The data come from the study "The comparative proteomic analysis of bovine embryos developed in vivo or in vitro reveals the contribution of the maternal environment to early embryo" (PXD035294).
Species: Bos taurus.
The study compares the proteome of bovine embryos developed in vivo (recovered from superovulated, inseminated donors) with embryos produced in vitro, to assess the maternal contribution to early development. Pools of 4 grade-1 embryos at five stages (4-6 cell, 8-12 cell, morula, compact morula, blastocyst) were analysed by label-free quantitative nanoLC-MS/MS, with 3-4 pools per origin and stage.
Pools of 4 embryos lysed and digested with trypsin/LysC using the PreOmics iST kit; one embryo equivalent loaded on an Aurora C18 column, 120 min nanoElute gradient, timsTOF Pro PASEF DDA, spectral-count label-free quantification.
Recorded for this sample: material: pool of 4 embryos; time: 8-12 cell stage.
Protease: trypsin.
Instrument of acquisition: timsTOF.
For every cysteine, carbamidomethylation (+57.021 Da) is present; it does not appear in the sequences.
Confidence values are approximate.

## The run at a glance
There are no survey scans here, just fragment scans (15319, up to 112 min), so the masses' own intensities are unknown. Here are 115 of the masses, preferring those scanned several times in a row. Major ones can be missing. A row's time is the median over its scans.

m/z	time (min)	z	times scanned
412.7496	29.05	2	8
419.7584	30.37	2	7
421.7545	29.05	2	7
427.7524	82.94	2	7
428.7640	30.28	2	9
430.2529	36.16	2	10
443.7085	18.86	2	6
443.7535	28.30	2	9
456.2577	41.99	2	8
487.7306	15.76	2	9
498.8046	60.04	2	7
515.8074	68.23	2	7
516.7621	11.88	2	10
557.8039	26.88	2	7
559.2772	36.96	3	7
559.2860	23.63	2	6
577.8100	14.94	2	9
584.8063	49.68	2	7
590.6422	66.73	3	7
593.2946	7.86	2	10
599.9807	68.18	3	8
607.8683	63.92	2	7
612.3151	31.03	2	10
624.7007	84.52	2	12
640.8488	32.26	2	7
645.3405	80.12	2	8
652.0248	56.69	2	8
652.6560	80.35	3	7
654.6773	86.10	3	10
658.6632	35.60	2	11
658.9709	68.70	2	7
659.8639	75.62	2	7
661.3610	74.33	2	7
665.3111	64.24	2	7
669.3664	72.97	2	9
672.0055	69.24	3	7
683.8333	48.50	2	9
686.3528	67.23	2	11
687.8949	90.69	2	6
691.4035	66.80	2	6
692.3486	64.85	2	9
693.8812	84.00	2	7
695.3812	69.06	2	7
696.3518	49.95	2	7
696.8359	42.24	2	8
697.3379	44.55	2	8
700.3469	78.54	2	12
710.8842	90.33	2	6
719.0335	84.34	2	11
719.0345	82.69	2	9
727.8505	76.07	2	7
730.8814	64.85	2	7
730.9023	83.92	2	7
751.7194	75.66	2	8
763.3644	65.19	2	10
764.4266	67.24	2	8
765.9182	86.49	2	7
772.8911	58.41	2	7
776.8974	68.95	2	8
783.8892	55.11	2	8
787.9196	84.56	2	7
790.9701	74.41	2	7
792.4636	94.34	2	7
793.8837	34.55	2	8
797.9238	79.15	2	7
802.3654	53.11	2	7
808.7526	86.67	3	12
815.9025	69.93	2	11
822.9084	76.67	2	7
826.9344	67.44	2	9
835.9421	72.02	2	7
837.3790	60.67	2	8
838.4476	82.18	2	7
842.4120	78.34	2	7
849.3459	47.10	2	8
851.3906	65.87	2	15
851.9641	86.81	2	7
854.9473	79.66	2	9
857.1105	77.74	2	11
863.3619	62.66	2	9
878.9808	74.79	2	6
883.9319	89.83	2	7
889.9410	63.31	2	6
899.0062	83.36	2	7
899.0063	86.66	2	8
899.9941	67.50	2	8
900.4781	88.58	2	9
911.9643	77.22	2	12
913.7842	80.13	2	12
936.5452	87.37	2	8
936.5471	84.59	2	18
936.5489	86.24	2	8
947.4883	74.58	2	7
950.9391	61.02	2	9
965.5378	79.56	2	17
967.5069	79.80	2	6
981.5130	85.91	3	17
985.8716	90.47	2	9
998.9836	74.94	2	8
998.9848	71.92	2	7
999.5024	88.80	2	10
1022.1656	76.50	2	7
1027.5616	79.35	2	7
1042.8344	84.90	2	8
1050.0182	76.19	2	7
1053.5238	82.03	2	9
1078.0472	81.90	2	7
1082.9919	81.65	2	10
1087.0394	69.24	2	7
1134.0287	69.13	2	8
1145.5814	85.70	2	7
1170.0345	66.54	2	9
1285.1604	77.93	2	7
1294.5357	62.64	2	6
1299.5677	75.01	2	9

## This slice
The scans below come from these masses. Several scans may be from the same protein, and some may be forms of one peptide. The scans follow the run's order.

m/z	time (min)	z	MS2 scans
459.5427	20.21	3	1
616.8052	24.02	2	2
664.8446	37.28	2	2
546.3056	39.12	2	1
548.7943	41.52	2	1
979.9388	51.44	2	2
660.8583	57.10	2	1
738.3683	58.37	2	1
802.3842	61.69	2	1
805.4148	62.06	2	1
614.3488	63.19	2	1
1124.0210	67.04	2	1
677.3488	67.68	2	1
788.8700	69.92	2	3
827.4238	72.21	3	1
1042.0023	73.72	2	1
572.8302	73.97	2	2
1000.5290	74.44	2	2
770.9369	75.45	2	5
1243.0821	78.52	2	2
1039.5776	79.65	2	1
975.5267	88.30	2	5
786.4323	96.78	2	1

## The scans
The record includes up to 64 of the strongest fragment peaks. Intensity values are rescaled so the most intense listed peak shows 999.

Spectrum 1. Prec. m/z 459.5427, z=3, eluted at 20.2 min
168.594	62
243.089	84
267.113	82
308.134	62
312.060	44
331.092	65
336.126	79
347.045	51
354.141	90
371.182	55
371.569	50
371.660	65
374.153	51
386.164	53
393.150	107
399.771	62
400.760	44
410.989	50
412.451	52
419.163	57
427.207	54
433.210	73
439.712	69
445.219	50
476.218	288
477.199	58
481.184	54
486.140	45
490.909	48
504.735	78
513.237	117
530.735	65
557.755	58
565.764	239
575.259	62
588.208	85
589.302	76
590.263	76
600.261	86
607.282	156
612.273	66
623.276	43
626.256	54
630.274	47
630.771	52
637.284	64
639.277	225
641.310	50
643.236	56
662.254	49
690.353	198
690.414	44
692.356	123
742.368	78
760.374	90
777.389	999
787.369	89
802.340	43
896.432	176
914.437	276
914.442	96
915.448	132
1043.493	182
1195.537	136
Likeliest peptide: VM[+15.9949]SEHSTLWDR
How sure: very high, 99%
Source protein: NLR family pyrin domain containing 8 (NLRP8, E1BL33)
Annotated peaks: internal SEH-H2O 336.126, internal SEH 354.141, y3 476.218, y8-H2O^2+ 513.237, y9^2+ 565.764, y4 589.302, y10-CH4SO^2+ 607.282, b6-CH4SO 623.276, y10-H2O^2+ 630.274, y10-NH3^2+ 630.771, y10^2+ 639.277, y5 690.353, y6-NH3 760.374, y6 777.389, y7-H2O 896.432, y7 914.442, y8 1043.493

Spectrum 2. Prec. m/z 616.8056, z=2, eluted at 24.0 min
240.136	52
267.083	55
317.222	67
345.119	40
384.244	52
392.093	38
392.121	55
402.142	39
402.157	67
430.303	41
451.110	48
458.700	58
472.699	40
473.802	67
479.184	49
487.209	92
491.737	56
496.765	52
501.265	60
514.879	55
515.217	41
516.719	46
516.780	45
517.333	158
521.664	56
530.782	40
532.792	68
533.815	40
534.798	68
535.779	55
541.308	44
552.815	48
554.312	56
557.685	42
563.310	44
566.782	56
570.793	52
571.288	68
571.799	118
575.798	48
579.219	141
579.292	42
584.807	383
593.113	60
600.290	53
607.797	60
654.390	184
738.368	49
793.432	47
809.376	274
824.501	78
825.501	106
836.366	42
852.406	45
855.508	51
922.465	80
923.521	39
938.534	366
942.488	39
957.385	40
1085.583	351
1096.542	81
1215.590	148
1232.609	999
Likeliest peptide: M[+15.9949]M[+15.9949]NGLHSLGLK
How sure: very high, 99%
Source protein: UDP-glucose ceramide glucosyltransferase-like 1 (UGGT2, A0AAA9RVW3)
Annotated peaks: a2 267.083, y3 317.222, b3-CH4SO 345.119, y7^2+ 384.244, b3-NH3 392.093, b4-CH4SO 402.142, b7^2+ 402.157, y4 430.303, b8^2+ 458.700, b9^2+ 487.209, y5 517.333, b5 579.219, parent-CH4SO^2+ 584.807, parent-H2O^2+ 607.797, y6 654.390, y8 824.501, b8-CH4SO 852.406, y9 938.534, y10 1085.583, parent 1232.609

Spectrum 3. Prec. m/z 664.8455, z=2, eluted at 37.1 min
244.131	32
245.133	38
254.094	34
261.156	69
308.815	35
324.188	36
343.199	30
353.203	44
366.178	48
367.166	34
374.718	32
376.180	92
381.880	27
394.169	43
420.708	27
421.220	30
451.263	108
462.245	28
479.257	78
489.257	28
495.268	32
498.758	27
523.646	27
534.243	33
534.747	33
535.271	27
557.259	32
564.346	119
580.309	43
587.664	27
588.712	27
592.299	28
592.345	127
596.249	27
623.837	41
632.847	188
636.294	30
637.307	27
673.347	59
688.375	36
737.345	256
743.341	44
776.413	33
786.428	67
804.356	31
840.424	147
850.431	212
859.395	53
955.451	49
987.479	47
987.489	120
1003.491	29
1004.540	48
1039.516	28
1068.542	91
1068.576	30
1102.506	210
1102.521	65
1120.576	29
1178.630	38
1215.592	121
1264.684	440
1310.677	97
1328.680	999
Likeliest peptide: ILDHLTM[+15.9949]IDNK
How sure: very high, 99%
Source protein: Cytoskeleton-associated protein 5 (CKAP5, A0AAA9T894)
Annotated peaks: y2-NH3 244.131, y2 261.156, b3-H2O 324.188, internal LDH 366.178, y3 376.180, b7^2+ 420.708, a4 451.263, b4 479.257, y4 489.257, a5 564.346, b5 592.345, parent-CH4SO^2+ 632.847, y5 636.294, y6-CH4SO 673.347, y6 737.345, y7-CH4SO 786.428, b7 840.424, y7 850.431, y8 987.489, b9-CH4SO 1004.540, b9 1068.542, y9 1102.521, y10 1215.592, parent 1328.680

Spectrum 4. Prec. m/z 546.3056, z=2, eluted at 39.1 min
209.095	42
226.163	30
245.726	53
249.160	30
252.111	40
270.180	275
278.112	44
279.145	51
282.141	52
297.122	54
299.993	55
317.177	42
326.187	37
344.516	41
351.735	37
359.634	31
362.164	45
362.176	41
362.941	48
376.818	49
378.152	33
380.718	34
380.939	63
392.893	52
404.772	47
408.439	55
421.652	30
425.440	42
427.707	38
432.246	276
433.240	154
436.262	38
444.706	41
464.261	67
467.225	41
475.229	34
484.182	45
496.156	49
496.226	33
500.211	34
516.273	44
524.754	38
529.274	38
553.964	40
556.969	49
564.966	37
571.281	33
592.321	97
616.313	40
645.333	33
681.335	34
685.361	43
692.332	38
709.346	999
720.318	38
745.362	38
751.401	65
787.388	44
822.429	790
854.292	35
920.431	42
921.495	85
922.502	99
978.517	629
Likeliest peptide: LGVIYNPTSK
How sure: very high, 99%
Source protein: UDP-glucose ceramide glucosyltransferase-like 1 (UGGT2, A0AAA9RVW3)
Annotated peaks: b3 270.180, internal YN 278.112, y3-H2O 317.177, y4 432.246, internal GVIY 433.240, y6 709.346, y7 822.429, y8 921.495, y8 isotope 922.502, y9 978.517

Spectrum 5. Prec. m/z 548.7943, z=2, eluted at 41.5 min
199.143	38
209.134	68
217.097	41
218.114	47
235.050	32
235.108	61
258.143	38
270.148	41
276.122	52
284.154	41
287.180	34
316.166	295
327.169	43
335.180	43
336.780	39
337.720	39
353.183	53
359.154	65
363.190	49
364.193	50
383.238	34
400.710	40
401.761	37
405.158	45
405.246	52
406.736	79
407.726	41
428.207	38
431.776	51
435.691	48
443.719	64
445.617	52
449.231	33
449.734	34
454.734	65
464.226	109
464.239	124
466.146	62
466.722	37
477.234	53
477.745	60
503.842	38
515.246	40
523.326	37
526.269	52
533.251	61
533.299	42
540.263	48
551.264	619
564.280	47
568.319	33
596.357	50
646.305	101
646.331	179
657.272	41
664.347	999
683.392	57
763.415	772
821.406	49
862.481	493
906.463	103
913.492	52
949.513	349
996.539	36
Likeliest peptide: FSVVISTSEK
How sure: very high, 99%
Source protein: Inositol polyphosphate 1-phosphatase (INPP1, P21327)
Annotated peaks: internal VV 199.143, b2-H2O 217.097, b2 235.108, y2-H2O 258.143, b3-H2O 316.166, y3 363.190, internal STSE 405.158, y4 464.239, y5-H2O 533.251, y5 551.264, y6-H2O 646.331, y6 664.347, y7 763.415, y8 862.481, y9 949.513

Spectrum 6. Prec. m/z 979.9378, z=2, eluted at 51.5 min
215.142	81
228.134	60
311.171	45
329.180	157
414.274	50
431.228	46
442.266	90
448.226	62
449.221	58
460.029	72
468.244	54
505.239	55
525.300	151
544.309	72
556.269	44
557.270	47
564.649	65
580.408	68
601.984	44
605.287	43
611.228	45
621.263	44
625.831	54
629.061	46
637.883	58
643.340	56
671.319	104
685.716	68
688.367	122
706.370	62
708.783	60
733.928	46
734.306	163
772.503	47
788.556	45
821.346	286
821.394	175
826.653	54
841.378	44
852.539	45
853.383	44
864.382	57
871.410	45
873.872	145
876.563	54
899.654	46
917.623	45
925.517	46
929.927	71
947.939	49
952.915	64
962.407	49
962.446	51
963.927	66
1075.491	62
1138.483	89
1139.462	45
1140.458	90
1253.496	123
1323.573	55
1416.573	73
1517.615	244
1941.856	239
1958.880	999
Likeliest peptide: TLNLTYDGM[+15.9949]LSNDGGM[+15.9949]PK
How sure: very high, 99%
Source protein: MAGE domain-containing protein (LOC508073, G3MYS0)
Annotated peaks: b2 215.142, b3-H2O 311.171, b3 329.180, b4 442.266, y4 448.226, y5 505.239, b5-H2O 525.300, y6-CH4SO 556.269, b6-H2O 688.367, b6 706.370, y13^2+ 708.783, y7 734.306, y8 821.346, b7 821.394, y16-NH3^2+ 864.382, parent-CH4SO^2+ 947.939, y11 1138.483, y12 1253.496, y13 1416.573, y14 1517.615, parent 1958.880

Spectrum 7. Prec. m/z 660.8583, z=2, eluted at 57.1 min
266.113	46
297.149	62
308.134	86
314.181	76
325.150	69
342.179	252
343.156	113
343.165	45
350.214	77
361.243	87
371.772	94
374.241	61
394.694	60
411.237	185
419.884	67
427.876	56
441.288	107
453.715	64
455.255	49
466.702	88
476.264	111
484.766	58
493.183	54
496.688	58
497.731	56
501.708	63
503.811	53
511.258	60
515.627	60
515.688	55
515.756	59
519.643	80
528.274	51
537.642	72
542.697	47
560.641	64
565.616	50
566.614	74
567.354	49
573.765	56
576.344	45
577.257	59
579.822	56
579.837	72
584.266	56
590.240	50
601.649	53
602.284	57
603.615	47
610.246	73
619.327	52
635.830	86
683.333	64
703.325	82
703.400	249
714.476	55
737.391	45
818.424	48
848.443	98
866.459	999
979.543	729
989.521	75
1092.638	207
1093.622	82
Likeliest peptide: NNLIYQVDTLK
How sure: very high, 99%
Source protein: Leucine-rich repeat flightless-interacting protein 2 (LRRFIP2, Q2T9W6)
Annotated peaks: a3 314.181, b3-NH3 325.150, b3 342.179, y3 361.243, b4 455.255, y4 476.264, y6 703.400, y7-H2O 848.443, y7 866.459, y8 979.543, y9 1092.638

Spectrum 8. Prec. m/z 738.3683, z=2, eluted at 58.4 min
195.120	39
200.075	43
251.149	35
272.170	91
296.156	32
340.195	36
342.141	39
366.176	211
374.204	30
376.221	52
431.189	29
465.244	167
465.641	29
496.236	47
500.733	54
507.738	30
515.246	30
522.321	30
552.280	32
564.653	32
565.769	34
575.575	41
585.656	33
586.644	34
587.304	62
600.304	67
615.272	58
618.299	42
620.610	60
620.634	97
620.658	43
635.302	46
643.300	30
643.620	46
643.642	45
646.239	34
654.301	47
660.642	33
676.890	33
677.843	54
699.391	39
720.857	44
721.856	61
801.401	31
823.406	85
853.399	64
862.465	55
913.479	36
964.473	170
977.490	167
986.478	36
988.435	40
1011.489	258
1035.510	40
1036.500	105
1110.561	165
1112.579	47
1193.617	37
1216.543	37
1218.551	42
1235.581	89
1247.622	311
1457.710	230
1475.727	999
Likeliest peptide: DLHVSTAEFTDLK
How sure: very high, 99%
Source protein: Centromere/kinetochore protein zw10 homolog (ZW10, A0AAF6DLP6)
Annotated peaks: b3 366.176, b4 465.244, b9^2+ 500.733, b5 552.280, b6-H2O 635.302, y7 823.406, b8 853.399, y9 1011.489, y10 1110.561, b11 1216.543, y11 1247.622, parent 1475.727

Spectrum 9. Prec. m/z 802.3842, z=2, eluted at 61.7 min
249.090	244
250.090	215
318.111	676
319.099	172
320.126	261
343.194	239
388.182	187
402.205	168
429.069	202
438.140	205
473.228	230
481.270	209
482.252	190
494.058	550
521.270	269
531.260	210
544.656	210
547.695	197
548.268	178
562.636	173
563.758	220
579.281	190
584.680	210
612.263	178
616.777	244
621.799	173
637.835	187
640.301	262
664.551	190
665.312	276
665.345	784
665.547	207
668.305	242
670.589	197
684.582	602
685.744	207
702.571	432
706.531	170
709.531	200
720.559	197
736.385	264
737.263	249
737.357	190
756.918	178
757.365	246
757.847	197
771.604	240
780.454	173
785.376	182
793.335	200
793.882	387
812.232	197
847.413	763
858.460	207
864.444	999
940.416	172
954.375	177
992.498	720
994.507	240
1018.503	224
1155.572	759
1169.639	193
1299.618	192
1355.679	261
Likeliest peptide: M[+15.9949]TSLYQQAFEIEK
How sure: very high, 99%
Source protein: RB1-inducible coiled-coil protein 1 (RB1CC1, E1BH45)
Annotated peaks: b2 249.090, b3-H2O 318.111, b5-CH4SO 548.268, b5 612.263, y5 665.345, y6 736.385, parent-NH3^2+ 793.882, y7-NH3 847.413, y7 864.444, y8 992.498, y9 1155.572, y11 1355.679

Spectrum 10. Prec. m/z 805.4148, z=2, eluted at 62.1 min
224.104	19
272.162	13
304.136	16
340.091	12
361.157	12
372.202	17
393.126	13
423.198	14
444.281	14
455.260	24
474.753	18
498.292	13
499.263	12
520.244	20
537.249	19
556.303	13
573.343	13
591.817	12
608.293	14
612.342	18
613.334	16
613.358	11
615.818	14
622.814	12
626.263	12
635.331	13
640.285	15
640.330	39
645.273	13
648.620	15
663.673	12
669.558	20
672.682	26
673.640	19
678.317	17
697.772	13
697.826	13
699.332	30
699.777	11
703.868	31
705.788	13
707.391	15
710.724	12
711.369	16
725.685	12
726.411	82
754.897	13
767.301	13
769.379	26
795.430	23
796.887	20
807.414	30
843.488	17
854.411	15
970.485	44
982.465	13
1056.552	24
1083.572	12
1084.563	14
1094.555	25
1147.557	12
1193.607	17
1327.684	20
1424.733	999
Likeliest peptide: NAPPFLEDPGQLPSK
How sure: very high, 99%
Source protein: Mitochondrial import inner membrane translocase subunit Tim17-B (TIMM17B, Q2HJE9)
Annotated peaks: y4 444.281, internal PPFL 455.260, y6-NH3 612.342, y11^2+ 615.818, internal PPFLED 699.332, y13-H2O^2+ 703.868, y7 726.411, b7 769.379, parent-NH3^2+ 796.887, y9 970.485, y10 1083.572, y12 1327.684, y13 1424.733

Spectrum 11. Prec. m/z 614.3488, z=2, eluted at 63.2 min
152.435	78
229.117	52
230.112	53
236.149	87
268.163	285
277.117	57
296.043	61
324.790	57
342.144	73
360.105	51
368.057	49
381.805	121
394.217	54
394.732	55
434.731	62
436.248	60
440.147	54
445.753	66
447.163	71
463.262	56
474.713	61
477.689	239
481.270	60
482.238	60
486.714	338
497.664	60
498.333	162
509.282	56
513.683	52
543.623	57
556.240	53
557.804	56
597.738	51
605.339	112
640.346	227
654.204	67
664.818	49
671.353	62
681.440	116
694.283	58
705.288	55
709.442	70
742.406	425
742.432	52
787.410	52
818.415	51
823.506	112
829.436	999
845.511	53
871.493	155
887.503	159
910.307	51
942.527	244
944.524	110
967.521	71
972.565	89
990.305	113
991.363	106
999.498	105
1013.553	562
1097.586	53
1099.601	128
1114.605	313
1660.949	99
Likeliest peptide: ITAISEDLLPR
How sure: very high, 99%
Source protein: Huntingtin-interacting protein 1 (HIP1, F1MWF0)
Annotated peaks: internal DL 229.117, b3-H2O 268.163, y4 498.333, y10^2+ 557.804, parent-H2O^2+ 605.339, y6 742.406, y7 829.436, y8 942.527, y9 1013.553, y10-NH3 1097.586, y10 1114.605

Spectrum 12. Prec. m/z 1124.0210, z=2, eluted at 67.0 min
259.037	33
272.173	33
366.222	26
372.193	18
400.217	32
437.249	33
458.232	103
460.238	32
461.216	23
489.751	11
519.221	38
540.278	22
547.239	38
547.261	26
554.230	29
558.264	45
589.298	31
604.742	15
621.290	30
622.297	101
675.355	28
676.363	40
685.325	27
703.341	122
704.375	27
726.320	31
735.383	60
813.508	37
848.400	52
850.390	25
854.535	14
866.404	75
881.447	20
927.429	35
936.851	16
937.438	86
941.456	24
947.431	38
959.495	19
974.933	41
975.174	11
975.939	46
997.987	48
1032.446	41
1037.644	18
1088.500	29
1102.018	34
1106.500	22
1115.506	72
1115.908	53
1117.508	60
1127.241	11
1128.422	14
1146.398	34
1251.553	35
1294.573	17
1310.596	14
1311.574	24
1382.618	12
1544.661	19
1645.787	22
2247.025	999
Likeliest peptide: ALNTM[+15.9949]GVYAGQEDFIYGEPR
How sure: very high, 99%
Source protein: MAGE domain-containing protein (LOC508073, G3MYS0)
Annotated peaks: y2 272.173, b4 400.217, y4 458.232, b6-CH4SO 540.278, y5 621.290, b7-H2O 685.325, b7 703.341, b8-H2O 848.400, b8 866.404, y7 881.447, b9 937.438, y17^2+ 974.933, y19^2+ 1088.500, parent-NH3^2+ 1115.506, b12 1251.553, y11 1310.596, parent 2247.025

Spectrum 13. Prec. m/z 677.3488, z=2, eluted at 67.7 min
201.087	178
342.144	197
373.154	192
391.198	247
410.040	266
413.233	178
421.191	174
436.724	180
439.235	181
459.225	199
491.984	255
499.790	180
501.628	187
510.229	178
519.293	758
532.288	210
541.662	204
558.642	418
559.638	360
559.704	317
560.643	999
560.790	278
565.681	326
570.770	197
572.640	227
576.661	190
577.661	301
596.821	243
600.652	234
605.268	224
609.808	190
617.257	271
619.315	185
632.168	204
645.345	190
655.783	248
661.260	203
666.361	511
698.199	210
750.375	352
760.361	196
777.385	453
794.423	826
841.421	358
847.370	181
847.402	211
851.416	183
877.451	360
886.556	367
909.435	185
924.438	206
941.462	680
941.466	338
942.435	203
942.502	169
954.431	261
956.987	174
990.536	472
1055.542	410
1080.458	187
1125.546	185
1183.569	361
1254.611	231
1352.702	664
Likeliest peptide: VAELM[+15.9949]QFLCVK
How sure: very high, 99%
Source protein: MAGE domain-containing protein (LOC508073, G3MYS0)
Annotated peaks: b4 413.233, internal FLC 421.191, y4 519.293, parent-CH4SO^2+ 645.345, y5 666.361, y6-NH3 777.385, y6 794.423, y7-CH4SO 877.451, y7-NH3 924.438, y7 941.462, y8-CH4SO 990.536, y9 1183.569, y10 1254.611

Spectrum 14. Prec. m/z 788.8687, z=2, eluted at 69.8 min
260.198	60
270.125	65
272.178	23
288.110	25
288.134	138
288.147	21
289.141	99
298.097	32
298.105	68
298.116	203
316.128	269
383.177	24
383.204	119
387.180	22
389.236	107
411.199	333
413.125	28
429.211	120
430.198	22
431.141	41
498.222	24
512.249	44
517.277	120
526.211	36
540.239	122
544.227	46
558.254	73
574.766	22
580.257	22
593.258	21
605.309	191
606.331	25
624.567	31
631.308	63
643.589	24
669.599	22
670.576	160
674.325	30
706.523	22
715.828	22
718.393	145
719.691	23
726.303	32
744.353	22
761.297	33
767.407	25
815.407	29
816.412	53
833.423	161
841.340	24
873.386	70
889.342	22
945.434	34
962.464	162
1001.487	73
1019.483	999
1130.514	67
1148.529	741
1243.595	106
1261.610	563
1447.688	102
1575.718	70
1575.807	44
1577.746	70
Likeliest peptide: EWLEGEDLSEELK
How sure: very high, 99%
Source protein: Cytoskeleton-associated protein 5 (CKAP5, A0AAA9T894)
Annotated peaks: y2 260.198, a2 288.134, b2-H2O 298.116, b2 316.128, y3 389.236, b3-H2O 411.199, b3 429.211, internal EGED 431.141, b4-H2O 540.239, b4 558.254, y10^2+ 574.766, y5 605.309, y11^2+ 631.308, y12-NH3^2+ 715.828, y6 718.393, b6-H2O 726.303, y7-H2O 815.407, y7 833.423, b7-H2O 841.340, y8-NH3 945.434, y8 962.464, y9 1019.483, y10-H2O 1130.514, y10 1148.529, y11-H2O 1243.595, y11 1261.610, y12 1447.688

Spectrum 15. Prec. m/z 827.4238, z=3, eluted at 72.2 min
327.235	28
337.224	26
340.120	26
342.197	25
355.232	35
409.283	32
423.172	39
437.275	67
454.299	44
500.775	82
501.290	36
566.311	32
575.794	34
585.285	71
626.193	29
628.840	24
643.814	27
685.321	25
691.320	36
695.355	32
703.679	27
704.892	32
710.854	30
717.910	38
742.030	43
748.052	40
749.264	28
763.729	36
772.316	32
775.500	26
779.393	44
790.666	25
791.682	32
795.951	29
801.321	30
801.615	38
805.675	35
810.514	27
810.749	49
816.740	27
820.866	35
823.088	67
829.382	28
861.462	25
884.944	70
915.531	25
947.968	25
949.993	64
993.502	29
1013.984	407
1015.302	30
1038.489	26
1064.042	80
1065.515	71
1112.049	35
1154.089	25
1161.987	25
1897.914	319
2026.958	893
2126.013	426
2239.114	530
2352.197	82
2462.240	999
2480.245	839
Likeliest peptide: QLLVEENPRPGCSPLTWDQLK
How sure: high, 90%
Source protein: NLR family pyrin domain containing 8 (NLRP8, E1BL33)
Annotated peaks: a3 327.235, b3-H2O 337.224, b3 355.232, b4-NH3 437.275, b4 454.299, y8^2+ 500.775, b5-NH3 566.311, y11-H2O^2+ 643.814, b6-NH3 695.355, y13^2+ 779.393, y15^2+ 884.944, y17^2+ 1013.984, b18-NH3^2+ 1038.489, y16 1897.914, y17 2026.958, y18 2126.013, y19 2239.114, y20 2352.197, parent 2480.245

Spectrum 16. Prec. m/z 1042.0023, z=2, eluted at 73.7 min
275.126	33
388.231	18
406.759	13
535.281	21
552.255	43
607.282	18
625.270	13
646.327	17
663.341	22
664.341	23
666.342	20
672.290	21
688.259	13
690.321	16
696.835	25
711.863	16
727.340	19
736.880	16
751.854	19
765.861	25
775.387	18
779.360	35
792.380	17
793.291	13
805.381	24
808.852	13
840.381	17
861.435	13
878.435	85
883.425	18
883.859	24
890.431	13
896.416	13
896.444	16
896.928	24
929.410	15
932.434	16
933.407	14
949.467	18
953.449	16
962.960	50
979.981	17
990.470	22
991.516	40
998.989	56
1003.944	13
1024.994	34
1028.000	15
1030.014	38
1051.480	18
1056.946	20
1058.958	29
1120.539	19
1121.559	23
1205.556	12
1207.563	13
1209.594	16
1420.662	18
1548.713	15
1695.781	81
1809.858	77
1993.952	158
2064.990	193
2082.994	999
Likeliest peptide: VRYLDRYYHNGEENVR
How sure: very low, 30%
Source protein: MHC class II antigen (DRB3, A0A2Z4N3I7), if the peptide is right
Annotated peaks: y3 388.231, y5 646.327, b14-H2O^2+ 896.416, b11-NH3 1420.662, b12-H2O 1548.713, b13 1695.781, b14 1809.858

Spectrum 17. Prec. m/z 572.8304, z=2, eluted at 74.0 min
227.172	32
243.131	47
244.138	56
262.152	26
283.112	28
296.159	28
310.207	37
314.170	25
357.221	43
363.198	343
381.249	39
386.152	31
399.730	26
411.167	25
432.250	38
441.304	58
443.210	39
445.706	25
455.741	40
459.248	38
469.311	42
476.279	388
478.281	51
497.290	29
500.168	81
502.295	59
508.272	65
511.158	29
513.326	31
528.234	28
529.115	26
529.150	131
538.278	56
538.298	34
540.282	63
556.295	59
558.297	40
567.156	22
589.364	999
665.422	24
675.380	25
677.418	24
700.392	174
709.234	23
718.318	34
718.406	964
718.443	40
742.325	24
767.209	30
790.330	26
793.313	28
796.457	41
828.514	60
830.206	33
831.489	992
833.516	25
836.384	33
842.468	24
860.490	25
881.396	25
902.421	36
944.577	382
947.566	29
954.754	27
Likeliest peptide: EAILELITSR
How sure: very high, 99%
Source protein: Annexin A6 (ANXA6, P79134)
Annotated peaks: internal IL 227.172, internal LE 243.131, y2-H2O 244.138, y2 262.152, b3-H2O 296.159, b3 314.170, y3 363.198, y4 476.279, b5 556.295, y5 589.364, y6-H2O 700.392, y6 718.406, y7 831.489, y8 944.577

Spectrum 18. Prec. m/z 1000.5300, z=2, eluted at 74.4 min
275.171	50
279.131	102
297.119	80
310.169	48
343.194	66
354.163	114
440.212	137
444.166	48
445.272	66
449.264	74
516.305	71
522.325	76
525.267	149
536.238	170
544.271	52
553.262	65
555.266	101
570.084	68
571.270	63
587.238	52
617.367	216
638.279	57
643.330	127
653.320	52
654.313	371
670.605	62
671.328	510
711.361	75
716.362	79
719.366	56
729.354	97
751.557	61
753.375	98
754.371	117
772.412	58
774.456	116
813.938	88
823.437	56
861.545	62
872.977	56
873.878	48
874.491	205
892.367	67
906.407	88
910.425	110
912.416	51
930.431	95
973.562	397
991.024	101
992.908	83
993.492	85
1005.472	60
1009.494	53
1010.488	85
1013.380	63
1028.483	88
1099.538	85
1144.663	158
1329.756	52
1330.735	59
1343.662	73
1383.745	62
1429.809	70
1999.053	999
Likeliest peptide: EQVTNVGEAVVTGVTAVAQK
How sure: high, 90%
Source protein: Alpha-synuclein (SNCA, Q3T0G8)
Annotated peaks: y2 275.171, internal TAVA 343.194, b4-H2O 440.212, y4 445.272, y5 516.305, y6 617.367, b6-H2O 653.320, b6-NH3 654.313, b6 671.328, y17-NH3^2+ 813.938, y9 874.491, b9-H2O 910.425, y10 973.562, b10-H2O 1009.494, b10-NH3 1010.488, y14 1329.756

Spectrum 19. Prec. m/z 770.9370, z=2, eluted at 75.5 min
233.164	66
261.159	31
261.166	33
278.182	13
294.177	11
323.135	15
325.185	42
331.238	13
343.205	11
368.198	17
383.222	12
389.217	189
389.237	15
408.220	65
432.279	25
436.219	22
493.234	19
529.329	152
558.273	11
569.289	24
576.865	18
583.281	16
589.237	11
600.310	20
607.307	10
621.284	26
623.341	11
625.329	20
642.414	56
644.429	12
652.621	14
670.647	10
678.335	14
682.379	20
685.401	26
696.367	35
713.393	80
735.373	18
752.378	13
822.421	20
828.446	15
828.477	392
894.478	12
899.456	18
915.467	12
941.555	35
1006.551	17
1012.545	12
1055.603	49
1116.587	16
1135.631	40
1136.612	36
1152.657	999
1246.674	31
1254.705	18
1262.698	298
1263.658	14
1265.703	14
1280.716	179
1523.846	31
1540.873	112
Likeliest peptide: FIQPNIGELPTALK
How sure: very high, 99%
Source protein: Cytoskeleton-associated protein 5 (CKAP5, A0AAA9T894)
Annotated peaks: a2 233.164, b2 261.159, internal PNI 325.185, b3 389.217, y4 432.279, y5 529.329, b5-NH3 583.281, b5 600.310, y6 642.414, a6 685.401, b6-NH3 696.367, b6 713.393, y8 828.477, b8 899.456, y9 941.555, b9 1012.545, y10 1055.603, y11-NH3 1135.631, y11 1152.657, y12-H2O 1262.698, b12-H2O 1263.658, y12 1280.716, parent 1540.873

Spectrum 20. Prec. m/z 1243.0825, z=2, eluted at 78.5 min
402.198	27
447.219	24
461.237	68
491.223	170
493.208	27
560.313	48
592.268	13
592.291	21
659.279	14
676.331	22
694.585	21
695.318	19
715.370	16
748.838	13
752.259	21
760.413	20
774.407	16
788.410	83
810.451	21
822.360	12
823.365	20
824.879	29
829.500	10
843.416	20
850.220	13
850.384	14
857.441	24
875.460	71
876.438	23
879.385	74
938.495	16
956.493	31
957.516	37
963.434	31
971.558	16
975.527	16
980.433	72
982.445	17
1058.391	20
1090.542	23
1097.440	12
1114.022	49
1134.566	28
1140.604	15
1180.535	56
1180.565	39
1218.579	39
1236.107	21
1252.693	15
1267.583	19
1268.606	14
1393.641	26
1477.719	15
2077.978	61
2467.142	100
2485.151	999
Likeliest peptide: LFEAVDLSVDESSLTGETTPCSK
How sure: very high, 99%
Source protein: Calcium-transporting ATPase type 2C member 1 (ATP2C1, P57709)
Annotated peaks: internal FEAV 447.219, b4 461.237, y4 491.223, b5 560.313, y5 592.268, b7 788.410, y7 822.360, b8-H2O 857.441, b8 875.460, y8 879.385, b9-H2O 956.493, y18^2+ 963.434, y9 980.433, y11 1180.565, b11 1218.579, y12 1267.583, y20-H2O 2077.978, parent 2485.151

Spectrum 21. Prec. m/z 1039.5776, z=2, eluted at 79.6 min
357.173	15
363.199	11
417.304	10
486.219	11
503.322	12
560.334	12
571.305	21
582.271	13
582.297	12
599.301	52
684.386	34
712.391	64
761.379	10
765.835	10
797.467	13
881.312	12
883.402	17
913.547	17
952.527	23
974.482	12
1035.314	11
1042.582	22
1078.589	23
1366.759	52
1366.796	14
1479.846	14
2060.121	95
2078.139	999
Likeliest peptide: ELNEILPNLEPEALSLRK
How sure: high, 90%
Source protein: NLR family pyrin domain containing 8 (NLRP8, E1BL33)
Annotated peaks: b3 357.173, b4 486.219, y4 503.322, a5 571.305, b5-NH3 582.271, b5 599.301, a6 684.386, b6 712.391, y8 913.547, y9 1042.582, y12 1366.759, y13 1479.846, parent 2078.139

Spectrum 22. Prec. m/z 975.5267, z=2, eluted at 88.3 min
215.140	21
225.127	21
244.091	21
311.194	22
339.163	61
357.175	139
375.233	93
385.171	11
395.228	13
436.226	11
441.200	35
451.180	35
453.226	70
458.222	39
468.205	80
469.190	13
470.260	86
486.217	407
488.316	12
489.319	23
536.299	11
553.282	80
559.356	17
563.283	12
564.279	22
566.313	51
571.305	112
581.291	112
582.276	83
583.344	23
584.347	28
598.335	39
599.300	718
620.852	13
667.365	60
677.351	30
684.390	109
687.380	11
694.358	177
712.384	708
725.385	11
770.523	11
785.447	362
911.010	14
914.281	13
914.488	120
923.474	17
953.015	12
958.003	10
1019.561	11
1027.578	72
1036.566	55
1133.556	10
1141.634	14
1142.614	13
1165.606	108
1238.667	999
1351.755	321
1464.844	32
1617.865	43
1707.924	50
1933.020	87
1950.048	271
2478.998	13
Relative to scan 21, this peptide measures about 128.10 Da lighter. Recurring here: scan 21's b3, b4, b5 and b6. Shifted by that mass: scan 21's y8 to 785.447 (y7 here), y9 to 914.488 (y8 here), y12 to 1238.667 (y11 here), y13 to 1351.755 (y12 here).
Likeliest peptide: ELNEILPNLEPEALSLR
How sure: very high, 99%
Source protein: NLR family pyrin domain containing 8 (NLRP8, E1BL33)
Annotated peaks: a2 215.140, internal NE 244.091, b3-H2O 339.163, b3 357.175, y3 375.233, a4 458.222, b4-H2O 468.205, b4-NH3 469.190, internal LNEI 470.260, b4 486.217, y4 488.316, y5 559.356, y10^2+ 571.305, b5-H2O 581.291, b5-NH3 582.276, b5 599.300, y12-H2O^2+ 667.365, a6 684.390, b6 712.384, y7 785.447, y16^2+ 911.010, y8 914.488, b8 923.474, y9 1027.578, b9 1036.566, b10 1165.606, y11 1238.667, y12 1351.755, y13 1464.844, y15 1707.924, parent 1950.048

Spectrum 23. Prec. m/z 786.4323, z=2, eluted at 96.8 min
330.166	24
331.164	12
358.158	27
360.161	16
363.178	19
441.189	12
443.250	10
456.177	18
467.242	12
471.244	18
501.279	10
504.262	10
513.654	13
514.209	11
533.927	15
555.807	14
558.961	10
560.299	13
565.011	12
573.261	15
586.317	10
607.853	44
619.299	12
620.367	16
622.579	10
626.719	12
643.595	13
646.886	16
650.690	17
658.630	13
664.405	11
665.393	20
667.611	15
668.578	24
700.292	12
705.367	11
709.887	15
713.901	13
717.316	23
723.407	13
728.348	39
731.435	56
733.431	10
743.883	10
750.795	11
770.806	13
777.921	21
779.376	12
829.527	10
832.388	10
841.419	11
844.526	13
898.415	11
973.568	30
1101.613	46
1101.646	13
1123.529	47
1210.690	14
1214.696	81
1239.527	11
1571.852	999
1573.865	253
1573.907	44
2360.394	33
Likeliest peptide: [+42.0106]-SDILQELLRVSEK
How sure: very high, 99%
Source protein: Inositol polyphosphate 1-phosphatase (INPP1, P21327)
Annotated peaks: a3 330.166, b3 358.158, y3 363.178, a4 443.250, b4 471.244, b9^2+ 555.807, y10^2+ 607.853, y11^2+ 664.405, b6 728.348, y6 731.435, parent-NH3^2+ 777.921, b7 841.419, y7 844.526, y8 973.568, y9 1101.613, y10 1214.696, parent 1571.852

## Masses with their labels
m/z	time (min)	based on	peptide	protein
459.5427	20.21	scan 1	VM[+15.9949]SEHSTLWDR	NLRP8
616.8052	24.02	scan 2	M[+15.9949]M[+15.9949]NGLHSLGLK	UGGT2
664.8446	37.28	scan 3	ILDHLTM[+15.9949]IDNK	CKAP5
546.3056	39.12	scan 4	LGVIYNPTSK	UGGT2
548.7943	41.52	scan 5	FSVVISTSEK	INPP1
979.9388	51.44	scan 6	TLNLTYDGM[+15.9949]LSNDGGM[+15.9949]PK	MAGE domain-containing protein (G3MYS0)
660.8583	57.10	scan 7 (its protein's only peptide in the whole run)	NNLIYQVDTLK	LRRFIP2 (rests on one peptide)
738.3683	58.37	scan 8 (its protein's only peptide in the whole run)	DLHVSTAEFTDLK	ZW10 (rests on one peptide)
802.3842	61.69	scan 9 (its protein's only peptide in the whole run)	M[+15.9949]TSLYQQAFEIEK	RB1CC1 (rests on one peptide)
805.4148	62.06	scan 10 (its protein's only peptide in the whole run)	NAPPFLEDPGQLPSK	TIMM17B (rests on one peptide)
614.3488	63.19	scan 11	ITAISEDLLPR	HIP1
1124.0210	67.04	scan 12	ALNTM[+15.9949]GVYAGQEDFIYGEPR	MAGE domain-containing protein (G3MYS0)
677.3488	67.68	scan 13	VAELM[+15.9949]QFLCVK	MAGE domain-containing protein (G3MYS0)
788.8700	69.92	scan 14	EWLEGEDLSEELK	CKAP5
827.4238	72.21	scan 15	QLLVEENPRPGCSPLTWDQLK	NLRP8
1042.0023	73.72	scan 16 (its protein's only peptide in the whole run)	VRYLDRYYHNGEENVR (only a guess)	DRB3, if the peptide is right (rests on one peptide)
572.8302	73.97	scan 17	EAILELITSR	ANXA6
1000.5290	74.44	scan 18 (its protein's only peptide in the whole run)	EQVTNVGEAVVTGVTAVAQK	SNCA (rests on one peptide)
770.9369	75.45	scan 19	FIQPNIGELPTALK	CKAP5
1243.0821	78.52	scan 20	LFEAVDLSVDESSLTGETTPCSK	ATP2C1
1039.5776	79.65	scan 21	ELNEILPNLEPEALSLRK	NLRP8
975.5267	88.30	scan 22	ELNEILPNLEPEALSLR	NLRP8
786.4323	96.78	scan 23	[+42.0106]-SDILQELLRVSEK	INPP1

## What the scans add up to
- Scans 1, 15, 21 and 22: 4 peptides of NLR family pyrin domain containing 8 (NLRP8, E1BL33). These scans cover residues 59-79, 122-139 and 159-169 of its 1061 residues.
- Scans 2 and 4: 2 peptides of UDP-glucose ceramide glucosyltransferase-like 1 (UGGT2, A0AAA9RVW3). These scans cover residues 404-414 and 770-779 of its 1517 residues.
- Scans 3, 14 and 19: 3 peptides of Cytoskeleton-associated protein 5 (CKAP5, A0AAA9T894). These scans cover residues 893-906, 976-988 and 1775-1785 of its 2031 residues.
- Scans 5 and 23: 2 peptides of Inositol polyphosphate 1-phosphatase (INPP1, P21327). These scans cover residues 2-14 and 261-270 of its 400 residues.
- Scans 6, 12 and 13: 3 peptides of MAGE domain-containing protein (LOC508073, G3MYS0). These scans cover residues 124-134, 192-209 and 235-254 of its 348 residues.